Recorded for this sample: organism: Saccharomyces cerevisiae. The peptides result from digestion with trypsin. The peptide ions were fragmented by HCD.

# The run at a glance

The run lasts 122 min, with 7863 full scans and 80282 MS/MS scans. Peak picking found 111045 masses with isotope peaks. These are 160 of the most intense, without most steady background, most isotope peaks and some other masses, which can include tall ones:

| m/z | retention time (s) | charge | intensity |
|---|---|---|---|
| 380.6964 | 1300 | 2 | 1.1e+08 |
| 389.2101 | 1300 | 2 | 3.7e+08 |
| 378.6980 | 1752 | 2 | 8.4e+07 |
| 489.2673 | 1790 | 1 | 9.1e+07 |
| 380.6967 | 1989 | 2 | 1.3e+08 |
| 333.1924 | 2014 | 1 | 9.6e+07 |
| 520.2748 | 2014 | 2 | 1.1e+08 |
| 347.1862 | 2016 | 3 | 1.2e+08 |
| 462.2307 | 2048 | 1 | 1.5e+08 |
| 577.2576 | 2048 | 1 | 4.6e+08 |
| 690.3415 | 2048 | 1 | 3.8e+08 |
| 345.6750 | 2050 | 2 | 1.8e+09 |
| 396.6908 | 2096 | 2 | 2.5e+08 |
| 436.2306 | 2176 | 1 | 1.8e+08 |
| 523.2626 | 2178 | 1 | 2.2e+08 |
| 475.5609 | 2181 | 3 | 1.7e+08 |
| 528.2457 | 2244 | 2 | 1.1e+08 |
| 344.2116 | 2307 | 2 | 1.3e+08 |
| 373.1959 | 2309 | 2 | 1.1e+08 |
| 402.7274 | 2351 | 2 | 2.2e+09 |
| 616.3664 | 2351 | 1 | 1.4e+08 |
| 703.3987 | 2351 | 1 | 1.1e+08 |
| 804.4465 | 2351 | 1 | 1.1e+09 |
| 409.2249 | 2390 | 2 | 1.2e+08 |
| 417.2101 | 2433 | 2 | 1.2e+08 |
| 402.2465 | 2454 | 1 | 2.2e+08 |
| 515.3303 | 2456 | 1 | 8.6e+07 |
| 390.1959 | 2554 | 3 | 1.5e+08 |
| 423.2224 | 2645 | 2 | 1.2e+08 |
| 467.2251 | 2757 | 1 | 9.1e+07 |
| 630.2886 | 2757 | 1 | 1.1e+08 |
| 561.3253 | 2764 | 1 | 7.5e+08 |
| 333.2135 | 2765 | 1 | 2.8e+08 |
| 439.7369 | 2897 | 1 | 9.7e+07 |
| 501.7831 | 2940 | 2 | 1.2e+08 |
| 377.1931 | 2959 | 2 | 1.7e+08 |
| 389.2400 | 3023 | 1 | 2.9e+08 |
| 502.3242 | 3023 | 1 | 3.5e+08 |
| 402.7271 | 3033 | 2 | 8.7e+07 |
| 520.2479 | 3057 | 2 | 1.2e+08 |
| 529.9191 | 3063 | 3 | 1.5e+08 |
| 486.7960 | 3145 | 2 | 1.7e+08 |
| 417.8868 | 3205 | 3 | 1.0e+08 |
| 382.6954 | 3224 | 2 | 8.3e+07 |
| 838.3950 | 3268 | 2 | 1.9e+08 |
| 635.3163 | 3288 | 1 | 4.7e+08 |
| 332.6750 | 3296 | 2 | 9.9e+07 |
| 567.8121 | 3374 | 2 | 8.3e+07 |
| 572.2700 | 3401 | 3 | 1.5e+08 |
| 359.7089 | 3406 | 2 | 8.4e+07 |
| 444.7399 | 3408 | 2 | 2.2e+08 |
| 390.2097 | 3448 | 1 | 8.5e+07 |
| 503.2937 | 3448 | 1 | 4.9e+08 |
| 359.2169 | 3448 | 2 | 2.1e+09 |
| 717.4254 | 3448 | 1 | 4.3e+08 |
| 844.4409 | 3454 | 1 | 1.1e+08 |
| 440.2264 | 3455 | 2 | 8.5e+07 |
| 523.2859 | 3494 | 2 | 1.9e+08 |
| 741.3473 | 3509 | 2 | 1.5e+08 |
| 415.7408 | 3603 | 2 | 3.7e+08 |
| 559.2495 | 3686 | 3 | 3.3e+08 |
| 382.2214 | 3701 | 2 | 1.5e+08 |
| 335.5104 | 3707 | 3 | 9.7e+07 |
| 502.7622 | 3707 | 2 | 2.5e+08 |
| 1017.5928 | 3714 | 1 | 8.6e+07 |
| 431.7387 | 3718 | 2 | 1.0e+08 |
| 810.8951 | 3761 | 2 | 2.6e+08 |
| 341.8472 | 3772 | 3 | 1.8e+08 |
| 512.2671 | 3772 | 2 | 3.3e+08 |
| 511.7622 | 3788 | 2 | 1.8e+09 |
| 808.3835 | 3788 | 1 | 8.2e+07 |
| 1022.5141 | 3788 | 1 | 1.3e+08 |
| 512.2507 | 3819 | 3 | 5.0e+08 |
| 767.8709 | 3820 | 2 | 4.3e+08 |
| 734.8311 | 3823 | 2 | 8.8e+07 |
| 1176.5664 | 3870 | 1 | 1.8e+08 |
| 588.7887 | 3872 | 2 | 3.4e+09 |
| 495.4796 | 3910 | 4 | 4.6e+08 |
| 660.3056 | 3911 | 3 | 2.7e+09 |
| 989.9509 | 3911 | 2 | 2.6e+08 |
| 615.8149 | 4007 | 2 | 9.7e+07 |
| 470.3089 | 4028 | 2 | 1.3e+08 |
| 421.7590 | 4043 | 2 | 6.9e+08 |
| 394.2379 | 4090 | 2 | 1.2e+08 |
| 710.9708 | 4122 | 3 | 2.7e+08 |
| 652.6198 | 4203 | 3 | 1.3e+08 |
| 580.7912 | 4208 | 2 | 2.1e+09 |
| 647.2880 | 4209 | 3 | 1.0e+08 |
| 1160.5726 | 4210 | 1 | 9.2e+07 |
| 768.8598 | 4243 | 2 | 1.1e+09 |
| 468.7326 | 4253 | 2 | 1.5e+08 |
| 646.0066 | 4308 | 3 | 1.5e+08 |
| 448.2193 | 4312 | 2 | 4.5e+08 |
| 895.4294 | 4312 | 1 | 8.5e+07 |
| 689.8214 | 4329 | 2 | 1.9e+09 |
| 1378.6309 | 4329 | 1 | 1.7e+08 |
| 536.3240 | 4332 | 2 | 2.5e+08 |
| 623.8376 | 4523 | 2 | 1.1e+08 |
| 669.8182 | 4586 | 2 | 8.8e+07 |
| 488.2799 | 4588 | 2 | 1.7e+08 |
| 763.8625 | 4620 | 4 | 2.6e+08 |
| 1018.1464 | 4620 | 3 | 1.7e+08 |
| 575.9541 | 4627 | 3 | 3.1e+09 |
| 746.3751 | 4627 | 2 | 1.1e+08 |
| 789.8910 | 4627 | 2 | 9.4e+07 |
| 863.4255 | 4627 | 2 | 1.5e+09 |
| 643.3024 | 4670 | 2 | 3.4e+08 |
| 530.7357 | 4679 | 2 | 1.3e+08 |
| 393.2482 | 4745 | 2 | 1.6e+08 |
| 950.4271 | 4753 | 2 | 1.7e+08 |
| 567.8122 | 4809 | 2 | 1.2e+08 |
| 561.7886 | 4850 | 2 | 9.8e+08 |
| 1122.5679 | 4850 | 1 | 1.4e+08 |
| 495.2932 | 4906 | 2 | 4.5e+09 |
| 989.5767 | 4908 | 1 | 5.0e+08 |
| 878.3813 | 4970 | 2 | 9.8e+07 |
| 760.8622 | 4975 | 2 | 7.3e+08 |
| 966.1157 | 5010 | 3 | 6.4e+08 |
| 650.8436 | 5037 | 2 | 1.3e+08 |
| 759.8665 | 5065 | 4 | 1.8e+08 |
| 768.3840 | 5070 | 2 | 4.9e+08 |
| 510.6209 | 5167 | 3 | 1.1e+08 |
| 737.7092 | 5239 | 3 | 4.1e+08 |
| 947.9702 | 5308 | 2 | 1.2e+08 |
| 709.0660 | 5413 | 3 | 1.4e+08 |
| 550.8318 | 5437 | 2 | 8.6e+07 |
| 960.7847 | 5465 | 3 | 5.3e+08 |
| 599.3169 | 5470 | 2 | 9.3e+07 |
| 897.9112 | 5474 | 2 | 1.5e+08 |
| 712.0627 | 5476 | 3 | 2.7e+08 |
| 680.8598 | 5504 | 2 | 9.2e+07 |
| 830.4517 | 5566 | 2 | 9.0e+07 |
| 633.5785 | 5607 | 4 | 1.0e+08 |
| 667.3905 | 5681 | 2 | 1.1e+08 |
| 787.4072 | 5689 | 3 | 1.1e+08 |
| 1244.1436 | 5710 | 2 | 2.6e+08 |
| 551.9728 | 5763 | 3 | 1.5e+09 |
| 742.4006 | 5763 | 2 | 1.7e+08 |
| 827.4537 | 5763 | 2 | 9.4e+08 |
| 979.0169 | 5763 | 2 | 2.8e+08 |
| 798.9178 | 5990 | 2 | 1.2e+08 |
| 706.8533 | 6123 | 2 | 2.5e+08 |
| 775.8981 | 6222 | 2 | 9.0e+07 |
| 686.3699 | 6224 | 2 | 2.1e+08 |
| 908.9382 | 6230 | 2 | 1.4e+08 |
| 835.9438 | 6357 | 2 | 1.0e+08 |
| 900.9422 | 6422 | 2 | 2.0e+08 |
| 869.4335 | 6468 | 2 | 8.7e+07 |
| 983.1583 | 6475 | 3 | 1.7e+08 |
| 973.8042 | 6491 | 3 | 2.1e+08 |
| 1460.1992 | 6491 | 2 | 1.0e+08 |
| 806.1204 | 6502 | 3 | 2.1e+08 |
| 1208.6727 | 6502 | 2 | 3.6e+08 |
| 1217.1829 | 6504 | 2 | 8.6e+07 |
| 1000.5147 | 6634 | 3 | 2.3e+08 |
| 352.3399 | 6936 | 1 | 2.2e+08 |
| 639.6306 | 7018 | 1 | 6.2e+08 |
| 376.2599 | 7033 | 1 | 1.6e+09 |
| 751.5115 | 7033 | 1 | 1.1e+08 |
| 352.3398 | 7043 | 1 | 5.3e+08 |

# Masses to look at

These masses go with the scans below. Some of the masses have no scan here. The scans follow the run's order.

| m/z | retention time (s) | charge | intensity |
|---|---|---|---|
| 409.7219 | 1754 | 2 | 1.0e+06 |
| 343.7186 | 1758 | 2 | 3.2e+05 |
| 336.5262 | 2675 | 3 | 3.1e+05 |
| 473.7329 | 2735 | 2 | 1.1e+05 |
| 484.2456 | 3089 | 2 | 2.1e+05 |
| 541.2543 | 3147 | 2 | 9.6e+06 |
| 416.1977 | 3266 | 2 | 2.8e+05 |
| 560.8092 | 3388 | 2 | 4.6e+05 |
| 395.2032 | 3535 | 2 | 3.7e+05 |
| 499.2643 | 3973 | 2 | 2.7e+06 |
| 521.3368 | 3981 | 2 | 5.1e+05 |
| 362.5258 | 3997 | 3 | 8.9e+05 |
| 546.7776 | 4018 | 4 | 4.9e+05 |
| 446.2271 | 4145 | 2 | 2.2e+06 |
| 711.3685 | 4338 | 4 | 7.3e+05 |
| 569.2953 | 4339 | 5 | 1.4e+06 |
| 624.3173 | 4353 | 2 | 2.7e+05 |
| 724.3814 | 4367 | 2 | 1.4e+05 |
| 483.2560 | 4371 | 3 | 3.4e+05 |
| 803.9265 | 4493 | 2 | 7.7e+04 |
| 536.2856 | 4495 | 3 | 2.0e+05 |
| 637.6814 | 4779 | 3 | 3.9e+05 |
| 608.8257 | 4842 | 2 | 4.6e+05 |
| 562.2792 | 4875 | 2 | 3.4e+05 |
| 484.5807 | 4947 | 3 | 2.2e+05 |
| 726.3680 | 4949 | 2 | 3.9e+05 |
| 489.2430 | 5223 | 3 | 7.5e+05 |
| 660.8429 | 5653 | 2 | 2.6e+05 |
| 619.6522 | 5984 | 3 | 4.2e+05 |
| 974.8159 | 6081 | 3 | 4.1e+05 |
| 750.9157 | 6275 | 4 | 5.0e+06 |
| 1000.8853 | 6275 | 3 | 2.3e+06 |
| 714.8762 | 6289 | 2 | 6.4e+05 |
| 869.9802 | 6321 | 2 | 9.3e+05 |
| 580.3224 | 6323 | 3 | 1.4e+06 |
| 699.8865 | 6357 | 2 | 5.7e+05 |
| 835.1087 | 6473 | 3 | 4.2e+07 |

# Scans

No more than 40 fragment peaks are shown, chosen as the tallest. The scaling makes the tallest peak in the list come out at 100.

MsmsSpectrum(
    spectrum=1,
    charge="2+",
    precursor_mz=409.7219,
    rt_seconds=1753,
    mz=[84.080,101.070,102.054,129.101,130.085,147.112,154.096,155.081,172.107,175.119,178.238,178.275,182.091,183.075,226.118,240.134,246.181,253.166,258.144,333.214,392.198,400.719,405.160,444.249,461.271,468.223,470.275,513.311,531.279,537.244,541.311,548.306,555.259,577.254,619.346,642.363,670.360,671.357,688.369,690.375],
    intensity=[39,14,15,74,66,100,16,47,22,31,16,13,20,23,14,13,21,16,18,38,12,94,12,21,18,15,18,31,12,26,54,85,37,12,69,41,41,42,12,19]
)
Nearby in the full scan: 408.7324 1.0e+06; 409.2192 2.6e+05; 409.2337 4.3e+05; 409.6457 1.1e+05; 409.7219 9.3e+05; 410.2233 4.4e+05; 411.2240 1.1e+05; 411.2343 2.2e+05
Assignment: QAASQSVK, 99%
Marked peaks:
immonium K-NH3 84.080
a1+ 101.070
y1-H2O+ 129.101
y1-NH3+ 130.085
y1+ 147.112
a2+ 172.107
b2-H2O+ 182.091
b2-NH3+ 183.075
y2+ 246.181
y3+ 333.214
precursor-H2O++ 400.719
y4-NH3+ 444.249
y4+ 461.271
b5-H2O+ 468.223
y5-NH3+ 531.279
y5+ 548.306
b6-H2O+ 555.259
y6+ 619.346
y7+ 690.375

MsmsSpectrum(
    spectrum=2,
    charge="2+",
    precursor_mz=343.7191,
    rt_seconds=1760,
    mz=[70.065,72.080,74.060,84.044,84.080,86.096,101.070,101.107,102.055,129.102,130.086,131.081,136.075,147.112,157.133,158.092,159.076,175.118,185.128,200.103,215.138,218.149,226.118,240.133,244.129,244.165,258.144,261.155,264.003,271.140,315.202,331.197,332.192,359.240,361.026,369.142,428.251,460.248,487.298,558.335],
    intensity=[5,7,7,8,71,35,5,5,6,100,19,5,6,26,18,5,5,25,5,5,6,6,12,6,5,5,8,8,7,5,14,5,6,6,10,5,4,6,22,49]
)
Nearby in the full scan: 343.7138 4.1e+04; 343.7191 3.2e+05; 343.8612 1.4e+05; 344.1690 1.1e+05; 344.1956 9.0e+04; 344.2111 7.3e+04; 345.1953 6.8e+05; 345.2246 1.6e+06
Assignment: KAAGLAR, 95%
Marked peaks:
immonium K-NH3 84.080
immonium L/I 86.096
a1+ 101.107
y1-NH3+ 158.092
y1+ 175.118
int(AAG) 200.103
y3+ 359.240
y5+ 487.298
y6+ 558.335

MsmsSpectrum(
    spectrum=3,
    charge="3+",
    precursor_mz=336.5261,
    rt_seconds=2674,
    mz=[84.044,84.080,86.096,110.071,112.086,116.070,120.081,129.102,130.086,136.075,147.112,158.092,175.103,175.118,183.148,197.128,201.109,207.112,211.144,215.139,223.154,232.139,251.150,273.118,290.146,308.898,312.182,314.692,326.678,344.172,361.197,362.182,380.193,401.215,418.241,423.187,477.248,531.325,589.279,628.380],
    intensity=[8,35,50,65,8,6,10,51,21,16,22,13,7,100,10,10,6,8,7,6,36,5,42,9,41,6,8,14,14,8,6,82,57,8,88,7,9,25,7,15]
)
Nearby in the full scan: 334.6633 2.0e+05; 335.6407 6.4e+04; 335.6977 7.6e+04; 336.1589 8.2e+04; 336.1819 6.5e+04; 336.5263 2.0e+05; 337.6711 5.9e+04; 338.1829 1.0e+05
Assignment: HIEPLKDR, 99%
Marked peaks:
immonium E-H2O 84.044
immonium K-NH3 84.080
immonium L/I 86.096
immonium H 110.071
immonium R-NH3 112.086
y1-NH3+ 158.092
y1+ 175.118
int(PL-CO) 183.148
y3-NH3++ 201.109
int(PL) 211.144
a2+ 223.154
b2+ 251.150
y2-NH3+ 273.118
y2+ 290.146
y5++ 314.692
b3-H2O+ 362.182
b3+ 380.193
y3-NH3+ 401.215
y3+ 418.241
b4+ 477.248
y4+ 531.325
y5+ 628.380

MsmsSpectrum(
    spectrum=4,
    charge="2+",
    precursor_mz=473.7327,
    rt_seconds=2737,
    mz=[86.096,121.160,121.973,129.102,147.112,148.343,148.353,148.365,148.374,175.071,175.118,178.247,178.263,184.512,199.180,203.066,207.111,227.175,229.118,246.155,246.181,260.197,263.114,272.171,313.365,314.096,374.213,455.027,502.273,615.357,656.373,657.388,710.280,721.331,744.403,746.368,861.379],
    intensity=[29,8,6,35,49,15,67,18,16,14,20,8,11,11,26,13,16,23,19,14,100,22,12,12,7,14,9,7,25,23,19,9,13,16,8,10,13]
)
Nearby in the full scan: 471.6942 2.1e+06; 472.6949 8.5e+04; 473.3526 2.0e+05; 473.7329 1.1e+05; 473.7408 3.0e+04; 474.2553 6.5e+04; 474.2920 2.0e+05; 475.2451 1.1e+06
Assignment: DSELQQAR, 99%
Marked peaks:
immonium L/I 86.096
a2+ 175.071
y1+ 175.118
b2+ 203.066
y2+ 246.155
b3-H2O+ 314.096
y3+ 374.213
y4+ 502.273
y5+ 615.357
y6+ 744.403

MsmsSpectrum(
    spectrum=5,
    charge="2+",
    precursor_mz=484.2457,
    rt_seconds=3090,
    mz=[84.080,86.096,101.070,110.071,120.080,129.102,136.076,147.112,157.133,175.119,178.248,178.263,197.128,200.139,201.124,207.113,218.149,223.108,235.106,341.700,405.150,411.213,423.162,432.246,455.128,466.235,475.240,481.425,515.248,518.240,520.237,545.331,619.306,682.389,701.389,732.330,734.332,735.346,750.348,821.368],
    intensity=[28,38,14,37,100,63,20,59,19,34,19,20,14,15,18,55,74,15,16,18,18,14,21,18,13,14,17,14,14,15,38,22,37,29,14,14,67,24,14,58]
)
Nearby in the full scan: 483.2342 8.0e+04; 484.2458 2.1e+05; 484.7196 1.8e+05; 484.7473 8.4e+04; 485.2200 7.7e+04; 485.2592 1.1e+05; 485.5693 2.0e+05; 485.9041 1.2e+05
Assignment: (ac)-NEHIVDAK, 80%; other, 20%
Marked peaks:
immonium K-NH3 84.080
immonium L/I 86.096
immonium H 110.071
y1-H2O+ 129.102
y1+ 147.112
y2-H2O+ 200.139
y2-NH3+ 201.124
y2+ 218.149
y6++ 341.700
b3-H2O+ 405.150
b3+ 423.162
y4+ 432.246
precursor-H2O++ 475.240
b4-H2O+ 518.240
y5+ 545.331
y6+ 682.389
b6-H2O+ 732.330
b6+ 750.348
b7+ 821.368

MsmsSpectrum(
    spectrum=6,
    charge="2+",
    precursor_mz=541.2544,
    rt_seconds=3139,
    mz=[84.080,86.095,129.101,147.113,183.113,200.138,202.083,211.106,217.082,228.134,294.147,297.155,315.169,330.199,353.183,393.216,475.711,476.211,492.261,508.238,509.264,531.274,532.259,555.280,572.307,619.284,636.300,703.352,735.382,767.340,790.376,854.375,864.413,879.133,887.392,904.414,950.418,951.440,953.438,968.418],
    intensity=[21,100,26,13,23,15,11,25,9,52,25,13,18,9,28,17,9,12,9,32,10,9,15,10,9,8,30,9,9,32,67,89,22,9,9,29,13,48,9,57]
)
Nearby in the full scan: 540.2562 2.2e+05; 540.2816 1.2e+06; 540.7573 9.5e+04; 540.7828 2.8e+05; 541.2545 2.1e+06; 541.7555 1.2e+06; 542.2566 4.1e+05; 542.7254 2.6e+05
Assignment: INSMQDVM(ox)K, 99%
Marked peaks:
immonium K-NH3 84.080
immonium L/I 86.095
y1-H2O+ 129.101
y1+ 147.113
a2+ 200.138
int(NS) 202.083
b2-NH3+ 211.106
b2+ 228.134
y2+ 294.147
b3-H2O+ 297.155
b3+ 315.169
y3+ 393.216
y8-H2O++ 475.711
y4+ 508.238
y5-CH4SO+ 572.307
y5+ 636.300
y6+ 767.340
y7-CH4SO+ 790.376
y7+ 854.375
y8-CH4SO+ 904.414
y8-H2O+ 950.418
y8+ 968.418

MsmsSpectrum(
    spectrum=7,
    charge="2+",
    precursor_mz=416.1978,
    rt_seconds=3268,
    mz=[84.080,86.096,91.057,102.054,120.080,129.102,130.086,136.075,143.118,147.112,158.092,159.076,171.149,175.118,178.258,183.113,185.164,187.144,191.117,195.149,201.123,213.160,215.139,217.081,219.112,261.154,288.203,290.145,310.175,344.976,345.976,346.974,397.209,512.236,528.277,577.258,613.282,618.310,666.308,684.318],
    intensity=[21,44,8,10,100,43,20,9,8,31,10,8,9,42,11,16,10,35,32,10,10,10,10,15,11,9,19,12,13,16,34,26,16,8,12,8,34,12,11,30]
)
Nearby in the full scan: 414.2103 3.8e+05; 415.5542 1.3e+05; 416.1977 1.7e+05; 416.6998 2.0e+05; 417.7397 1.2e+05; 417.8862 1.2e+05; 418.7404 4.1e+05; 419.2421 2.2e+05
Assignment: FATDSYK, 99%
Marked peaks:
immonium K-NH3 84.080
immonium F 120.080
y1-H2O+ 129.102
y1-NH3+ 130.086
immonium Y 136.075
y1+ 147.112
a2+ 191.117
b2+ 219.112
y2+ 310.175
y3+ 397.209
y4+ 512.236
y5+ 613.282
y6-H2O+ 666.308
y6+ 684.318

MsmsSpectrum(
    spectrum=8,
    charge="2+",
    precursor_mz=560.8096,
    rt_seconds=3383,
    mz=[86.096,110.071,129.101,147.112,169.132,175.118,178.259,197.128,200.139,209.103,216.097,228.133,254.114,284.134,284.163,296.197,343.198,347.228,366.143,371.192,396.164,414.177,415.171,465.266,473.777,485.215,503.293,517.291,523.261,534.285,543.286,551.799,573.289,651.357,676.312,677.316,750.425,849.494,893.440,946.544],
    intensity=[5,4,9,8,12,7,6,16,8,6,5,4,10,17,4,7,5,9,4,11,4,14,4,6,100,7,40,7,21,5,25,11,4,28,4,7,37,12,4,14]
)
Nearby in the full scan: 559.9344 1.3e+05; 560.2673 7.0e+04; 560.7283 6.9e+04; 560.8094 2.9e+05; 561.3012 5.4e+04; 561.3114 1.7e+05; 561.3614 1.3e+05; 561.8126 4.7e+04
Assignment: SSPVVKSFNR, 99%
Marked peaks:
int(PV-CO) 169.132
y1+ 175.118
int(PV) 197.128
b3-H2O+ 254.114
int(PVV) 296.197
b7++ 343.198
b4+ 371.192
y8-NH3++ 465.266
y8++ 473.777
y9++ 517.291
y4+ 523.261
precursor-H2O++ 551.799
y5+ 651.357
y6+ 750.425
y7+ 849.494
y8+ 946.544

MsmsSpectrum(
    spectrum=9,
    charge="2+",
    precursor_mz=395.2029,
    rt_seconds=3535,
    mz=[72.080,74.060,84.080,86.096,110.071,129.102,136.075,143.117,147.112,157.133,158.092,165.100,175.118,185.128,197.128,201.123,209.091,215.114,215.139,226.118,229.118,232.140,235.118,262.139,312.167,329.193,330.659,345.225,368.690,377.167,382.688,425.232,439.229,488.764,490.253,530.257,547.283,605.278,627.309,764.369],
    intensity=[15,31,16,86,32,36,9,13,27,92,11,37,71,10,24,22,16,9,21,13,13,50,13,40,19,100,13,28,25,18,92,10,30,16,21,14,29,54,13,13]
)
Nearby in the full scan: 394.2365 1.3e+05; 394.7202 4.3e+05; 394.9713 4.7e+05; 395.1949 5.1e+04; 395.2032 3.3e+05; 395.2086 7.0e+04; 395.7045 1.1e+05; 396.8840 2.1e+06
Assignment: AIDLDDK, 98%
Marked peaks:
immonium K-NH3 84.080
immonium L/I 86.096
y1-H2O+ 129.102
y1+ 147.112
a2+ 157.133
b2+ 185.128
y2+ 262.139
y3+ 377.167
y4+ 490.253
y5+ 605.278

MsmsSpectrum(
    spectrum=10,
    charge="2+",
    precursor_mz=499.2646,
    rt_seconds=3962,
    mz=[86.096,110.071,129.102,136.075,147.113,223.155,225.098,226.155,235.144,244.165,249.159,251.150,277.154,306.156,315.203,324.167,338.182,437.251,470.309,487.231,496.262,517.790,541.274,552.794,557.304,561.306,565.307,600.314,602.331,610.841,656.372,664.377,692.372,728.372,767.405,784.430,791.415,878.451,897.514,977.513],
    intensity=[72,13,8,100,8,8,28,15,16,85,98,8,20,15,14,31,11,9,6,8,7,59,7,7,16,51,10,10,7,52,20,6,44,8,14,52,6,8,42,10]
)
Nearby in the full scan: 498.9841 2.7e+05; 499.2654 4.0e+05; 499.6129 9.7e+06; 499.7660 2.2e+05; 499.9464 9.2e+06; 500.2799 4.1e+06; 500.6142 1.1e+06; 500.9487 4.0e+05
Assignment: PGYALHPSR, 35%; other, 65%
Marked peaks:
immonium L/I 86.096
immonium H 110.071
immonium Y 136.075
y4+ 496.262

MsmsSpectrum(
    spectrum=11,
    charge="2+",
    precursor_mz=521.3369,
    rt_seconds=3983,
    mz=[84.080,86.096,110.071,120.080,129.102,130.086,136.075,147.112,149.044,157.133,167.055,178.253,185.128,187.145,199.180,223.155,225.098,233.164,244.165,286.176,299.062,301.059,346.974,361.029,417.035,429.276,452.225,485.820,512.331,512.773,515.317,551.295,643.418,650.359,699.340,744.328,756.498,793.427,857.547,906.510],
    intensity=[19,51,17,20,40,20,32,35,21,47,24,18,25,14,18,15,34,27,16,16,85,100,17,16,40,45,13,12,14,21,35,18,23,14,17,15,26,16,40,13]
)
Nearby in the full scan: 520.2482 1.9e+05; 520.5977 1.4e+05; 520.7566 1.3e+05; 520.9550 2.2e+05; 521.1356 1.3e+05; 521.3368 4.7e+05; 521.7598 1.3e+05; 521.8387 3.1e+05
Assignment: ALTLKPSLAK, 99%
Marked peaks:
immonium K-NH3 84.080
immonium L/I 86.096
y1-H2O+ 129.102
y1-NH3+ 130.086
y1+ 147.112
a2+ 157.133
b2+ 185.128
b3+ 286.176
y8++ 429.276
y9++ 485.820
precursor-H2O++ 512.331
y5+ 515.317
y6+ 643.418
y7+ 756.498
y8+ 857.547

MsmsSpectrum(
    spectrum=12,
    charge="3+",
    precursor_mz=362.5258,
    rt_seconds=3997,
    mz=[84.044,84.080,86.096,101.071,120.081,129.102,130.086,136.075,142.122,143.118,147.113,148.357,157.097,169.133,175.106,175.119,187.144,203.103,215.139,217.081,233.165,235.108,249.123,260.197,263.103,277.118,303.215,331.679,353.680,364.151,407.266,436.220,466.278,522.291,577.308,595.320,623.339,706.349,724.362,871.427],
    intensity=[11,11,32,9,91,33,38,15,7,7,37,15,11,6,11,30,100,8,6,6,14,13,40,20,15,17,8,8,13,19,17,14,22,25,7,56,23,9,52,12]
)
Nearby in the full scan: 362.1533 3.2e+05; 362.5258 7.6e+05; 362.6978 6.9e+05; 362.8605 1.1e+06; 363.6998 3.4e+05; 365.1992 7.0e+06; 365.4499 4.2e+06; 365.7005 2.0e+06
Assignment: TIFEEYKR, 99%
Marked peaks:
immonium E-H2O 84.044
immonium K-NH3 84.080
immonium L/I 86.096
immonium F 120.081
immonium Y 136.075
y1+ 175.119
a2+ 187.144
b2+ 215.139
int(FE-CO) 249.123
int(FE) 277.118
y2+ 303.215
y5-H2O++ 353.680
y6++ 436.220
y3+ 466.278
y4-H2O+ 577.308
y4+ 595.320
y5-H2O+ 706.349
y5+ 724.362
y6+ 871.427

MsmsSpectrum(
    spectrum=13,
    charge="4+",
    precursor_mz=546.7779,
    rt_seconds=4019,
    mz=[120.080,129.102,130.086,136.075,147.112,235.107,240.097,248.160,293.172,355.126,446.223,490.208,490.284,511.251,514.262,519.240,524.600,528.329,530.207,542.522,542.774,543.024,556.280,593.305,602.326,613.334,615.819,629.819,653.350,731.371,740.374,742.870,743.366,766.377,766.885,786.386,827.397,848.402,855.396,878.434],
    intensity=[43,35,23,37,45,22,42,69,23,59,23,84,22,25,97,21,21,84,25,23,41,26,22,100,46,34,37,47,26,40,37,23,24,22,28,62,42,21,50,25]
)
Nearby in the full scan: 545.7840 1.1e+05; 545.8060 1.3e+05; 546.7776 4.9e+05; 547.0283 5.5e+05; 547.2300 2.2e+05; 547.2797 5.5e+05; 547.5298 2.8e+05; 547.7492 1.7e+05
Assignment: LRDEVSGNHLHVC[+71.0371]YIETK, 90%
Marked peaks:
y1-H2O+ 129.102
y1-NH3+ 130.086
immonium Y 136.075
y1+ 147.112
y2+ 248.160
y4+ 490.284
b13+++ 511.251
b4+ 514.262
y13+++ 524.600
precursor-NH3++++ 542.522
precursor-NH3++++ 13C 542.774
precursor-NH3++++ 13C2 543.024
b5+ 613.334
b11++ 629.819
y5+ 653.350
y12++ 742.870
y12++ 13C 743.366
b13++ 766.377
b13++ 13C 766.885
y13++ 786.386
y6+ 827.397

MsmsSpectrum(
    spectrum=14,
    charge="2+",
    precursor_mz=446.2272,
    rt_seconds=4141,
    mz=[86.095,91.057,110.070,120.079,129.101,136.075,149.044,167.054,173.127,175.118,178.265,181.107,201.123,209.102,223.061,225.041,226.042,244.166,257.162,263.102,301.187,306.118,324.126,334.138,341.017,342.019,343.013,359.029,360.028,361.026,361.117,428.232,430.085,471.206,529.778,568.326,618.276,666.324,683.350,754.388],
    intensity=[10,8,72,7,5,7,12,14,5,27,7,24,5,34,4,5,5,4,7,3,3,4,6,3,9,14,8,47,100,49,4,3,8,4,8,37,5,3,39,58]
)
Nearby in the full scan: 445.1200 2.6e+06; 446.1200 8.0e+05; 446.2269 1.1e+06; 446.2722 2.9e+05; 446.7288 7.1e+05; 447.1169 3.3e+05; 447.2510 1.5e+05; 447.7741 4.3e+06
Assignment: HADFFVR, 99%
Marked peaks:
immonium H 110.070
immonium F 120.079
y1+ 175.118
a2+ 181.107
b2+ 209.102
y2-NH3+ 257.162
int(DF) 263.102
b3-H2O+ 306.118
b3+ 324.126
int(ADF) 334.138
b4+ 471.206
y4+ 568.326
b5+ 618.276
y5-NH3+ 666.324
y5+ 683.350
y6+ 754.388

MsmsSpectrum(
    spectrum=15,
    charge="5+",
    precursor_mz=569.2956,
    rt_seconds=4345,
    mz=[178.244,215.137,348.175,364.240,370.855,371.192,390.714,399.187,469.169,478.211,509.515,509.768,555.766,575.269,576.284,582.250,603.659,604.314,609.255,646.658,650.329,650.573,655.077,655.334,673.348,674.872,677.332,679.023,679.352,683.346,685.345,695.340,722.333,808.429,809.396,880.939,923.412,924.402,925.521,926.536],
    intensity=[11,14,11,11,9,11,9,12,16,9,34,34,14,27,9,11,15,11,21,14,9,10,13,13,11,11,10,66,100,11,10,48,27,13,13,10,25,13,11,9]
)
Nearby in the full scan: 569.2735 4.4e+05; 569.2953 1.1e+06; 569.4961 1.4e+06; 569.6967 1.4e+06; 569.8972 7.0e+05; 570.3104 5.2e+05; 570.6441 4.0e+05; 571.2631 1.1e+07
Assignment: IIHTDDLPEGIRPFKPEAQDSAHQK, 90%
Marked peaks:
b6++ 348.175
b3+ 364.240
int(HTDD) 469.169
y10++ 555.766
y16+++ 603.659
y17+++ 646.658
b6-H2O+ 677.332
y18+++ 679.023
y18+++ 13C 679.352
y6+ 685.345
b6+ 695.340
b7+ 808.429

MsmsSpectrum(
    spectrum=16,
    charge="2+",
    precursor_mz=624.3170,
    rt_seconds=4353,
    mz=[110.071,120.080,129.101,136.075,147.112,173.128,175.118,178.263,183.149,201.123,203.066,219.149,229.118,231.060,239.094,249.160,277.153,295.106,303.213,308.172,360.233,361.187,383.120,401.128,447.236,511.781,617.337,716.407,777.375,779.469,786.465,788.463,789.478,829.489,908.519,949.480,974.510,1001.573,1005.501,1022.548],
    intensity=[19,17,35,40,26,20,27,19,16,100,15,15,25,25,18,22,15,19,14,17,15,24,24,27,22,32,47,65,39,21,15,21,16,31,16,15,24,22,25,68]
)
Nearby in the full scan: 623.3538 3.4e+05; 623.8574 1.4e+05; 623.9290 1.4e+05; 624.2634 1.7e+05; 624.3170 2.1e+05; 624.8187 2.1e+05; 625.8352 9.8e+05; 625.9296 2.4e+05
Assignment: DDSTIVGLHYK, 99%
Marked peaks:
immonium H 110.071
y1-H2O+ 129.101
immonium Y 136.075
y1+ 147.112
a2+ 203.066
b2+ 231.060
int(GLH) 308.172
b4-H2O+ 401.128
y3+ 447.236
y5+ 617.337
y6+ 716.407
y7+ 829.489

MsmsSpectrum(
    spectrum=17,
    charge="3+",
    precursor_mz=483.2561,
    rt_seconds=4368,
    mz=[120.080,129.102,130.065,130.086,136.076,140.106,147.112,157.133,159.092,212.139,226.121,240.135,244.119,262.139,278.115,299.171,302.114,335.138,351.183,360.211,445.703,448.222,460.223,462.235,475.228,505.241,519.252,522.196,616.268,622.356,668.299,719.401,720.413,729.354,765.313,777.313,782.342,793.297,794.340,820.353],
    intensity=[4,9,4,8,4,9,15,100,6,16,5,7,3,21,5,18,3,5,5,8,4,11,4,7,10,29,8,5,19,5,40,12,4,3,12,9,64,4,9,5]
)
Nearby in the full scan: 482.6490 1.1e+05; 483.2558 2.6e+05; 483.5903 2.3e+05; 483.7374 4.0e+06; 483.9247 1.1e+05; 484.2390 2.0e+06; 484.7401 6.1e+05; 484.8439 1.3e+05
Assignment: TNREDIPFNTIK, 90%
Marked peaks:
immonium F 120.080
y1-H2O+ 129.102
y1-NH3+ 130.086
y1+ 147.112
y6++ 360.211
b5+ 616.268
y5+ 622.356
y6+ 719.401
b6+ 729.354

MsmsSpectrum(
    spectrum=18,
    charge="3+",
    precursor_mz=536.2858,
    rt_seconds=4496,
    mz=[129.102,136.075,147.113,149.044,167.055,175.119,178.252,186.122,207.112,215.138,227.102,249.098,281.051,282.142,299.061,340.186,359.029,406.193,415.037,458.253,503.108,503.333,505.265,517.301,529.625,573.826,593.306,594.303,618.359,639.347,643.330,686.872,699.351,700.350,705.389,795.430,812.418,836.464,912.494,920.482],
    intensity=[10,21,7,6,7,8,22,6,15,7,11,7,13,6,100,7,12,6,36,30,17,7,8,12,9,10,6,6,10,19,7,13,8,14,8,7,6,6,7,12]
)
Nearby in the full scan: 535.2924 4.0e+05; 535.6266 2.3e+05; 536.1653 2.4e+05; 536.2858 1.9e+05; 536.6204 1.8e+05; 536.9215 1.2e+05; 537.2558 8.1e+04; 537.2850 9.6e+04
Assignment: YAPELLNTSDSLKR, 99%
Marked peaks:
immonium Y 136.075
y1+ 175.119
a2+ 207.112
y12+++ 458.253
y4+ 503.333
y10++ 573.826
y5+ 618.359
y12++ 686.872
y6+ 705.389
y8+ 920.482

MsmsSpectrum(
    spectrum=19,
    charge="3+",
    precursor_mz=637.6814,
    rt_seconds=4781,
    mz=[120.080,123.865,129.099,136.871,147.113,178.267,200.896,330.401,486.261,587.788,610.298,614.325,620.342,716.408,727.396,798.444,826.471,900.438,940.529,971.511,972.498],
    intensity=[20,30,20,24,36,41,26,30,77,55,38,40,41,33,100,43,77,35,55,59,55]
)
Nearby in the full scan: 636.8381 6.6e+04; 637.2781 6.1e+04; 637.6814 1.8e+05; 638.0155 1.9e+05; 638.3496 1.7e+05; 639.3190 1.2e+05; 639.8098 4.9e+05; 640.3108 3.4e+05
Assignment: RQSLELVNPGTVENLNK, 90%
Marked peaks:
y1+ 147.113
y9++ 486.261
b5+ 614.325
y6+ 716.408
b6+ 727.396
b7+ 826.471
b8+ 940.529
y9+ 971.511

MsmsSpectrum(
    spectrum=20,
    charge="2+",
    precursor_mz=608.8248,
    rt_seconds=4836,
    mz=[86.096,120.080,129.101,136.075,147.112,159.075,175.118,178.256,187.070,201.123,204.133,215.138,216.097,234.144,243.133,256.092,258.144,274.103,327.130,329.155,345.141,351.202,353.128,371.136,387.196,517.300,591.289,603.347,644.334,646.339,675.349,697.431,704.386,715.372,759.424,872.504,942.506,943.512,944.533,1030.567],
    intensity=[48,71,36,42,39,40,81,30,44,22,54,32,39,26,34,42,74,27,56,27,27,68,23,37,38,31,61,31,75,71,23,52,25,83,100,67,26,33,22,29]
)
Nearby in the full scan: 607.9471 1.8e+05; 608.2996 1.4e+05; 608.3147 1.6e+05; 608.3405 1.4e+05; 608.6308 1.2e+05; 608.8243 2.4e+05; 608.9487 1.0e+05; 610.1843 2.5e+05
Assignment: DASALIEIQEK, 99%
Marked peaks:
immonium L/I 86.096
y1-H2O+ 129.101
y1+ 147.112
a2+ 159.075
b2+ 187.070
b3-H2O+ 256.092
y2-H2O+ 258.144
b3+ 274.103
b4-H2O+ 327.130
b4+ 345.141
y4+ 517.300
y5+ 646.339
y6+ 759.424
y7+ 872.504
y9+ 1030.567

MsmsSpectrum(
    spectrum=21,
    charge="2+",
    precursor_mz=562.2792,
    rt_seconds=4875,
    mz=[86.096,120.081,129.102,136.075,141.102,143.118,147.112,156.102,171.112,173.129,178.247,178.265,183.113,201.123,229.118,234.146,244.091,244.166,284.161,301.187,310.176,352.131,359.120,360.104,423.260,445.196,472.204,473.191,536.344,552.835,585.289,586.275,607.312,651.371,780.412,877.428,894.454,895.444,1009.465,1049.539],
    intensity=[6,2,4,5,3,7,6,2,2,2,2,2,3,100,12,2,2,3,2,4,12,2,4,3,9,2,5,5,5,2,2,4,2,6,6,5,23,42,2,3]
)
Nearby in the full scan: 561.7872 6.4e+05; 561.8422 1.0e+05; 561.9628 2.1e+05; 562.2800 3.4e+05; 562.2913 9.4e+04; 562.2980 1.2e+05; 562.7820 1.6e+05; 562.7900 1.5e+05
Assignment: LDNNFQFPK isolated at M+1, 90%
Marked peaks:
immonium L/I 86.096
immonium F 120.081
y1-H2O+ 129.102
y1+ 147.112
a2+ 201.123
b2+ 229.118
y2+ 244.166
y6+ 780.412
y7-NH3+ 877.428
y7+ 894.454
y8+ 1009.465

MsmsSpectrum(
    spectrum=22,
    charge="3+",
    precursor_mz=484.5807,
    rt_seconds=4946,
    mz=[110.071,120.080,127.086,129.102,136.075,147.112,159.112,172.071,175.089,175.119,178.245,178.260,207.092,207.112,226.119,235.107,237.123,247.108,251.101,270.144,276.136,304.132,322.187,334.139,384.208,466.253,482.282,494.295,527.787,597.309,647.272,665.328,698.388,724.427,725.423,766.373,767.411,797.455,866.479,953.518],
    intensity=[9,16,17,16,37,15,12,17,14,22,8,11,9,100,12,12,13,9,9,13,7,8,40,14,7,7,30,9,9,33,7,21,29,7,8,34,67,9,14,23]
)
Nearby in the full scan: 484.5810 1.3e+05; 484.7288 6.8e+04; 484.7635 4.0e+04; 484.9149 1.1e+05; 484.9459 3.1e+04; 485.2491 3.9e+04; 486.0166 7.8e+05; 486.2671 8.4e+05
Assignment: SFYTSVGIDGLHR, 99%
Marked peaks:
immonium H 110.071
immonium F 120.080
immonium Y 136.075
y1+ 175.119
a2+ 207.112
b2+ 235.107
y7++ 384.208
y4+ 482.282
y10++ 527.787
y5+ 597.309
y7+ 767.411
y8+ 866.479
y9+ 953.518

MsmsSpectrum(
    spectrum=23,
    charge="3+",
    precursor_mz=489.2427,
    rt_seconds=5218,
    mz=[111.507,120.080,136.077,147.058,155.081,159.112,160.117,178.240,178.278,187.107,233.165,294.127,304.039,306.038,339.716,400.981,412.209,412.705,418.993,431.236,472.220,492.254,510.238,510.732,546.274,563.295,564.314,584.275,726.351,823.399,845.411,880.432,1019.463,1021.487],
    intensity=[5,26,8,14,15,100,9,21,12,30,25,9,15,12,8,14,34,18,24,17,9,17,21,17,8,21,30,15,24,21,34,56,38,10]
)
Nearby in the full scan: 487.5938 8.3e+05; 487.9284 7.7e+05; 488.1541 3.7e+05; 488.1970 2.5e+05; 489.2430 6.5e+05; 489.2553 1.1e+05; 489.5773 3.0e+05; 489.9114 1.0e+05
Assignment: SVLFC[+71.0371]GEIDHFK, 70%; other, 30%
Marked peaks:
immonium F 120.080
a2+ 159.112
a2+ 13C 160.117
b2+ 187.107
y3+ 431.236
y8++ 510.238
y4+ 546.274
y7+ 845.411
y8+ 1019.463

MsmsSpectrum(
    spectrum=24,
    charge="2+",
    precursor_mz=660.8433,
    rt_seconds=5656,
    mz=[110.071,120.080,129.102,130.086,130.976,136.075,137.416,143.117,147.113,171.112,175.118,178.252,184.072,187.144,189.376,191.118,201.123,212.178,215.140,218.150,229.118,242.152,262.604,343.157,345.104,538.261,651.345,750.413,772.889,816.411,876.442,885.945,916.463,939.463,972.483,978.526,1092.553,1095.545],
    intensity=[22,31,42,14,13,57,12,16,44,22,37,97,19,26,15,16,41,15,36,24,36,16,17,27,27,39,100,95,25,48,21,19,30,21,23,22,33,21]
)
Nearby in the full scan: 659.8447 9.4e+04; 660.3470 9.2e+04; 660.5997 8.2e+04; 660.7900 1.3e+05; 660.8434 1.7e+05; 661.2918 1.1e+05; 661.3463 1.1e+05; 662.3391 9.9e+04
Assignment: LDNDLVIESFR, 99%
Marked peaks:
immonium F 120.080
y1+ 175.118
a2+ 201.123
b2+ 229.118
b3+ 343.157
int(DND) 345.104
y4+ 538.261
y5+ 651.345
y6+ 750.413
y8+ 978.526
y9+ 1092.553

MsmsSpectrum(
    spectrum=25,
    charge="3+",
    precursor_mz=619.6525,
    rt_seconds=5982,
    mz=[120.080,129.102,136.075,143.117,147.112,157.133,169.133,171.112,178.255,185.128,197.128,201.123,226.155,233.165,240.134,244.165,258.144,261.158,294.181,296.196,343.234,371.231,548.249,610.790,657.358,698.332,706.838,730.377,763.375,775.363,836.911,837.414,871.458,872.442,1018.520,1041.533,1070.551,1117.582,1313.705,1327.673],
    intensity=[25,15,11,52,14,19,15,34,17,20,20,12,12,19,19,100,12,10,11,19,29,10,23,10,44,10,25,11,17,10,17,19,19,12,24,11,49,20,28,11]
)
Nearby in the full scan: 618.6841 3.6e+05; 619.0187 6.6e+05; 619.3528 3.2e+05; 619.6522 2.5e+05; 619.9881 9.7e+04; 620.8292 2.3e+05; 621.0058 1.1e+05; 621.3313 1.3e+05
Assignment: LAFLENQDFKLDEFK, 99%
Marked peaks:
immonium F 120.080
y1-H2O+ 129.102
y1+ 147.112
a2+ 157.133
b2+ 185.128
y2+ 294.181
y11-NH3++ 698.332
y11++ 706.838
y12++ 763.375
y13++ 836.911
y13++ 13C 837.414
y14++ 872.442
y8+ 1041.533

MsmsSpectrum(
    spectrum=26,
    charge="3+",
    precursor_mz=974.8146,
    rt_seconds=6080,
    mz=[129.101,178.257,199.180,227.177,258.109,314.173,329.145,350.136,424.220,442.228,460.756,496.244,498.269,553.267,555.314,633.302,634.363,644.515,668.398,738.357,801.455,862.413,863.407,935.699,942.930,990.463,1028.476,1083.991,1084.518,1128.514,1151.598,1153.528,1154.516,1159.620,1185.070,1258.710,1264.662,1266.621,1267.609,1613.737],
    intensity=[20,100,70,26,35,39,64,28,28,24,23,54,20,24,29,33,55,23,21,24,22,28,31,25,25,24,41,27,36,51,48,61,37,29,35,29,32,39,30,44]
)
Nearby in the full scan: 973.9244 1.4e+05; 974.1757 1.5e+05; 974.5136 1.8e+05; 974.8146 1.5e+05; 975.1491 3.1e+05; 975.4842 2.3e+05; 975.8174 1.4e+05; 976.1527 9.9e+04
Assignment: LIQEALAQGNASLAEM(ox)IYQTQHSFDK, 90%
Marked peaks:
y1-H2O+ 129.101
a2+ 199.180
b2+ 227.177
int(EAL) 314.173
int(QEA) 329.145
int(SFD) 350.136
int(IQEA) 442.228
y4+ 496.244
b5+ 555.314
y5+ 633.302
b6+ 668.398
y7+ 862.413
y16++ 942.930
y8+ 990.463
y18++ 1028.476
y19-NH3++ 1083.991
y9+ 1153.528
y10+ 1266.621
y13+ 1613.737

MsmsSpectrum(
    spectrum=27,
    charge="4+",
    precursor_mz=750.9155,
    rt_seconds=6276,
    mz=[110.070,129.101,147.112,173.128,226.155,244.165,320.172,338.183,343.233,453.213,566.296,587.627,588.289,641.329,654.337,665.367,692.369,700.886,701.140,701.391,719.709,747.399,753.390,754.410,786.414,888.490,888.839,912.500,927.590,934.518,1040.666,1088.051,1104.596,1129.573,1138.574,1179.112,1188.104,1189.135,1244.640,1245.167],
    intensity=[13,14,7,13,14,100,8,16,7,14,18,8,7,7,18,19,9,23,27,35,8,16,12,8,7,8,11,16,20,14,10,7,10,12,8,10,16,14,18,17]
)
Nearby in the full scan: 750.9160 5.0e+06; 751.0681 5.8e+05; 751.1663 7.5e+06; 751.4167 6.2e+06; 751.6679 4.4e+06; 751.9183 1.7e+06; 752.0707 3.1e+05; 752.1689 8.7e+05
Assignment: SLHDIVKPEDFVLNSEHLTTVLVAVPK, 99%
Marked peaks:
immonium H 110.070
y1-H2O+ 129.101
y1+ 147.112
a2+ 173.128
y2-H2O+ 226.155
y2+ 244.165
b3-H2O+ 320.172
b3+ 338.183
y3+ 343.233
b4+ 453.213
b5+ 566.296
b11++ 641.329
b17+++ 654.337
b6+ 665.367
y25++++ 700.886
y25++++ 13C 701.140
y25++++ 13C2 701.391
b13++ 747.399
y24+++ 888.490
y9+ 927.590
y10+ 1040.666
b19++ 1088.051
y20++ 1104.596
b20-H2O++ 1129.573
b20++ 1138.574
b21-H2O++ 1179.112
b21++ 1188.104
b22++ 1244.640

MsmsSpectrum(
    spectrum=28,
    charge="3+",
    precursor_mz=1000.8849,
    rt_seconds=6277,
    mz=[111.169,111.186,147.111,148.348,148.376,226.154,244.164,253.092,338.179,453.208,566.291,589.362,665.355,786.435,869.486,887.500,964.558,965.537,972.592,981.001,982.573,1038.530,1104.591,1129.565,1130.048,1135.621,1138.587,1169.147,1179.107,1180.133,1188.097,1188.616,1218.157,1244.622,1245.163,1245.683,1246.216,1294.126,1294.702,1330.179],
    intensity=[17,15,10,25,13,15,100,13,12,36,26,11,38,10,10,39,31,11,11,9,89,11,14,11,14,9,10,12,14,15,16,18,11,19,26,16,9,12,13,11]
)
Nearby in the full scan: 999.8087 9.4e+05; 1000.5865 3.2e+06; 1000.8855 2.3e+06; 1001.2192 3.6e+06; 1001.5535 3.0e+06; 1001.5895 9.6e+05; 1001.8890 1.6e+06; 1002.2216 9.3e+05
The same neutral mass as scan 27, in a different charge state and at about the same time. Recurring here: that scan's b4+, b5+, b6+, b20++, b21++, y1+, y2+ and y20++.
Assignment: SLHDIVKPEDFVLNSEHLTTVLVAVPK, 90%
Marked peaks:
y1+ 147.111
y2-H2O+ 226.154
y2+ 244.164
int(HD) 253.092
b3+ 338.179
b4+ 453.208
b5+ 566.291
y11++ 589.362
b6+ 665.355
b17++ 981.001
y20++ 1104.591
b20-H2O++ 1129.565
b20-NH3++ 1130.048
b20++ 1138.587
b21-H2O++ 1179.107
b21++ 1188.097
y22++ 1218.157

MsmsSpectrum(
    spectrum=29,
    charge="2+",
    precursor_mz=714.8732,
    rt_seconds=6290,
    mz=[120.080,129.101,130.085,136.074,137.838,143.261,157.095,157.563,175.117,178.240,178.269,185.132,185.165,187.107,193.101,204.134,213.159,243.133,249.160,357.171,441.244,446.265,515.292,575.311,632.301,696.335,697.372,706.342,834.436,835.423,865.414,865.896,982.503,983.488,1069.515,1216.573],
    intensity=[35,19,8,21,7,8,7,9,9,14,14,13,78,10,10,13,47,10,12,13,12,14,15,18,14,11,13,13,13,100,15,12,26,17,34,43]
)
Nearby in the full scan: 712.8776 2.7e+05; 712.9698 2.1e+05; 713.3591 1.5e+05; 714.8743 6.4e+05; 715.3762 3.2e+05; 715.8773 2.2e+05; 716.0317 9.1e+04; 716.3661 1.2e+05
Assignment: VLFSFPYEIEGK, 99%
Marked peaks:
immonium F 120.080
y1-H2O+ 129.101
y1-NH3+ 130.085
immonium Y 136.074
a2+ 185.165
y2-NH3+ 187.107
y2+ 204.134
b2+ 213.159
int(EI) 243.133
y4+ 446.265
y5+ 575.311
y7+ 835.423
y8+ 982.503
b8+ 983.488
y9+ 1069.515
y10+ 1216.573

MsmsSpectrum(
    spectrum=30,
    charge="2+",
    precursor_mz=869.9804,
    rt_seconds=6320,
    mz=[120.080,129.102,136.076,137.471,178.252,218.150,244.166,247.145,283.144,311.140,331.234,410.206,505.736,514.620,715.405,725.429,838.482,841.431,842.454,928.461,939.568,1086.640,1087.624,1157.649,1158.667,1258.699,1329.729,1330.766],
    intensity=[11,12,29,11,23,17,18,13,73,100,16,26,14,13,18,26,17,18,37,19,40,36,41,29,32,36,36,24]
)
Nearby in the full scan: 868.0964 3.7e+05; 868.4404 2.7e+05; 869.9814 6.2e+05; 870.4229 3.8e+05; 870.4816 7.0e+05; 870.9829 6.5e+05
Assignment: YFVATAFTLASHVIAK, 99%
Marked peaks:
immonium F 120.080
y1-H2O+ 129.102
immonium Y 136.076
y2+ 218.150
int(FV) 247.145
a2+ 283.144
b2+ 311.140
y3+ 331.234
b3+ 410.206
y7+ 725.429
y9+ 939.568
y10+ 1086.640
y11+ 1157.649
y12+ 1258.699
y13+ 1329.729

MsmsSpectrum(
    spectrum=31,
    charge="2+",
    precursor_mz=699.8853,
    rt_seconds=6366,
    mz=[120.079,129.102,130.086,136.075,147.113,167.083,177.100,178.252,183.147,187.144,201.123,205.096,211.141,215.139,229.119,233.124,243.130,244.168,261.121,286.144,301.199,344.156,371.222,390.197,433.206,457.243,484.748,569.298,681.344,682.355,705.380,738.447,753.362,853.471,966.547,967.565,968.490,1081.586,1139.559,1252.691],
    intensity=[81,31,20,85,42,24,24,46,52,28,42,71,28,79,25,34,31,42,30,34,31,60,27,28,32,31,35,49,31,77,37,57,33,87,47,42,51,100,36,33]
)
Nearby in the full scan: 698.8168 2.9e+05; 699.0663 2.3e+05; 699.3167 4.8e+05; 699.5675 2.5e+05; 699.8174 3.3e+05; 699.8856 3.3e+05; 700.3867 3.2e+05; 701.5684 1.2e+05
Assignment: FGLDLDLDHLLK, 99%
Marked peaks:
immonium F 120.079
y1-H2O+ 129.102
y1-NH3+ 130.086
y1+ 147.113
a2+ 177.100
b2+ 205.096
b4+ 433.206
y6+ 738.447
y7+ 853.471
y8+ 966.547
y9+ 1081.586
b10+ 1139.559

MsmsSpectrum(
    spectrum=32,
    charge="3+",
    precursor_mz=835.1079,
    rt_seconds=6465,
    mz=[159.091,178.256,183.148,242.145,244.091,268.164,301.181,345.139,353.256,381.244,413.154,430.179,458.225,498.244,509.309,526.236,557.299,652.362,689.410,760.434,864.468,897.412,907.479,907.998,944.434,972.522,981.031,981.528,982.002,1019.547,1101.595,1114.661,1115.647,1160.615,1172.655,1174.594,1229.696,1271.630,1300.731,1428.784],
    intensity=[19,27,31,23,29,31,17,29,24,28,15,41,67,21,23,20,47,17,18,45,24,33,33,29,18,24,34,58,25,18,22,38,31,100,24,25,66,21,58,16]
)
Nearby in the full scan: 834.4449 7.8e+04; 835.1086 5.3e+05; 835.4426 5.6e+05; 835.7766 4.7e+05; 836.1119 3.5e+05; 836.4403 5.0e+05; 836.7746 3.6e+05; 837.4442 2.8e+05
Assignment: QDWIFSGQLQAN(deam)GALIASLWRK, 85%; other, 15%
Marked peaks:
immonium W 159.091
b2+ 244.091
b3+ 430.179
b4-NH3+ 526.236
y5+ 689.410
y6+ 760.434
b8-H2O+ 944.434
y18-NH3++ 972.522
y18++ 981.031
y18++ 13C 981.528
y10+ 1114.661
y11+ 1229.696
y12+ 1300.731
y13+ 1428.784

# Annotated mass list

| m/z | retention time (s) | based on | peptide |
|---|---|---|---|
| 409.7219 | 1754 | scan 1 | QAASQSVK |
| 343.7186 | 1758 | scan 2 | KAAGLAR |
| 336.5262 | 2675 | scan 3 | HIEPLKDR |
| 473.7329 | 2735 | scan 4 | DSELQQAR |
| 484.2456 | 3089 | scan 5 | (ac)-NEHIVDAK (uncertain) |
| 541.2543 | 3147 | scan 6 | INSMQDVM(ox)K |
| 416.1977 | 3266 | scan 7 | FATDSYK |
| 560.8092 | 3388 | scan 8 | SSPVVKSFNR |
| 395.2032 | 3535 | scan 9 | AIDLDDK |
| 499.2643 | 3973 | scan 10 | PGYALHPSR (only a guess) |
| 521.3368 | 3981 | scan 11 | ALTLKPSLAK |
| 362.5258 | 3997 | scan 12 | TIFEEYKR |
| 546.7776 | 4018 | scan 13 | LRDEVSGNHLHVC[+71.0371]YIETK |
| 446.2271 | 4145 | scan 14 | HADFFVR |
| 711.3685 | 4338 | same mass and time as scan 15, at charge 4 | IIHTDDLPEGIRPFKPEAQDSAHQK |
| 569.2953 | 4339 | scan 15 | IIHTDDLPEGIRPFKPEAQDSAHQK |
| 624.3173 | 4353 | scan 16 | DDSTIVGLHYK |
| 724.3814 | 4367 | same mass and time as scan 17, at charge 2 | TNREDIPFNTIK |
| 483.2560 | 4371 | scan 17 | TNREDIPFNTIK |
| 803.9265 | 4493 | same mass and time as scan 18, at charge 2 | YAPELLNTSDSLKR |
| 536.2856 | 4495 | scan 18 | YAPELLNTSDSLKR |
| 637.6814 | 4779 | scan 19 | RQSLELVNPGTVENLNK |
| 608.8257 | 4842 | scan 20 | DASALIEIQEK |
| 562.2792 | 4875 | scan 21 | LDNNFQFPK isolated at M+1 |
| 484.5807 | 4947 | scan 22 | SFYTSVGIDGLHR |
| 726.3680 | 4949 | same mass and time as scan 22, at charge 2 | SFYTSVGIDGLHR |
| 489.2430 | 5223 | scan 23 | SVLFC[+71.0371]GEIDHFK (uncertain) |
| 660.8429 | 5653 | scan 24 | LDNDLVIESFR |
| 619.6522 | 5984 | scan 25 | LAFLENQDFKLDEFK |
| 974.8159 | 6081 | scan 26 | LIQEALAQGNASLAEM(ox)IYQTQHSFDK |
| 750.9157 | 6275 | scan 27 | SLHDIVKPEDFVLNSEHLTTVLVAVPK |
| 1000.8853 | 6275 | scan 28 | SLHDIVKPEDFVLNSEHLTTVLVAVPK |
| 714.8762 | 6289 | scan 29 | VLFSFPYEIEGK |
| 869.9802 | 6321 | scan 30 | YFVATAFTLASHVIAK |
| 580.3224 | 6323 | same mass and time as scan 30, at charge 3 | YFVATAFTLASHVIAK |
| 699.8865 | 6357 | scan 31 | FGLDLDLDHLLK |
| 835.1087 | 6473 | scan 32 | QDWIFSGQLQAN(deam)GALIASLWRK |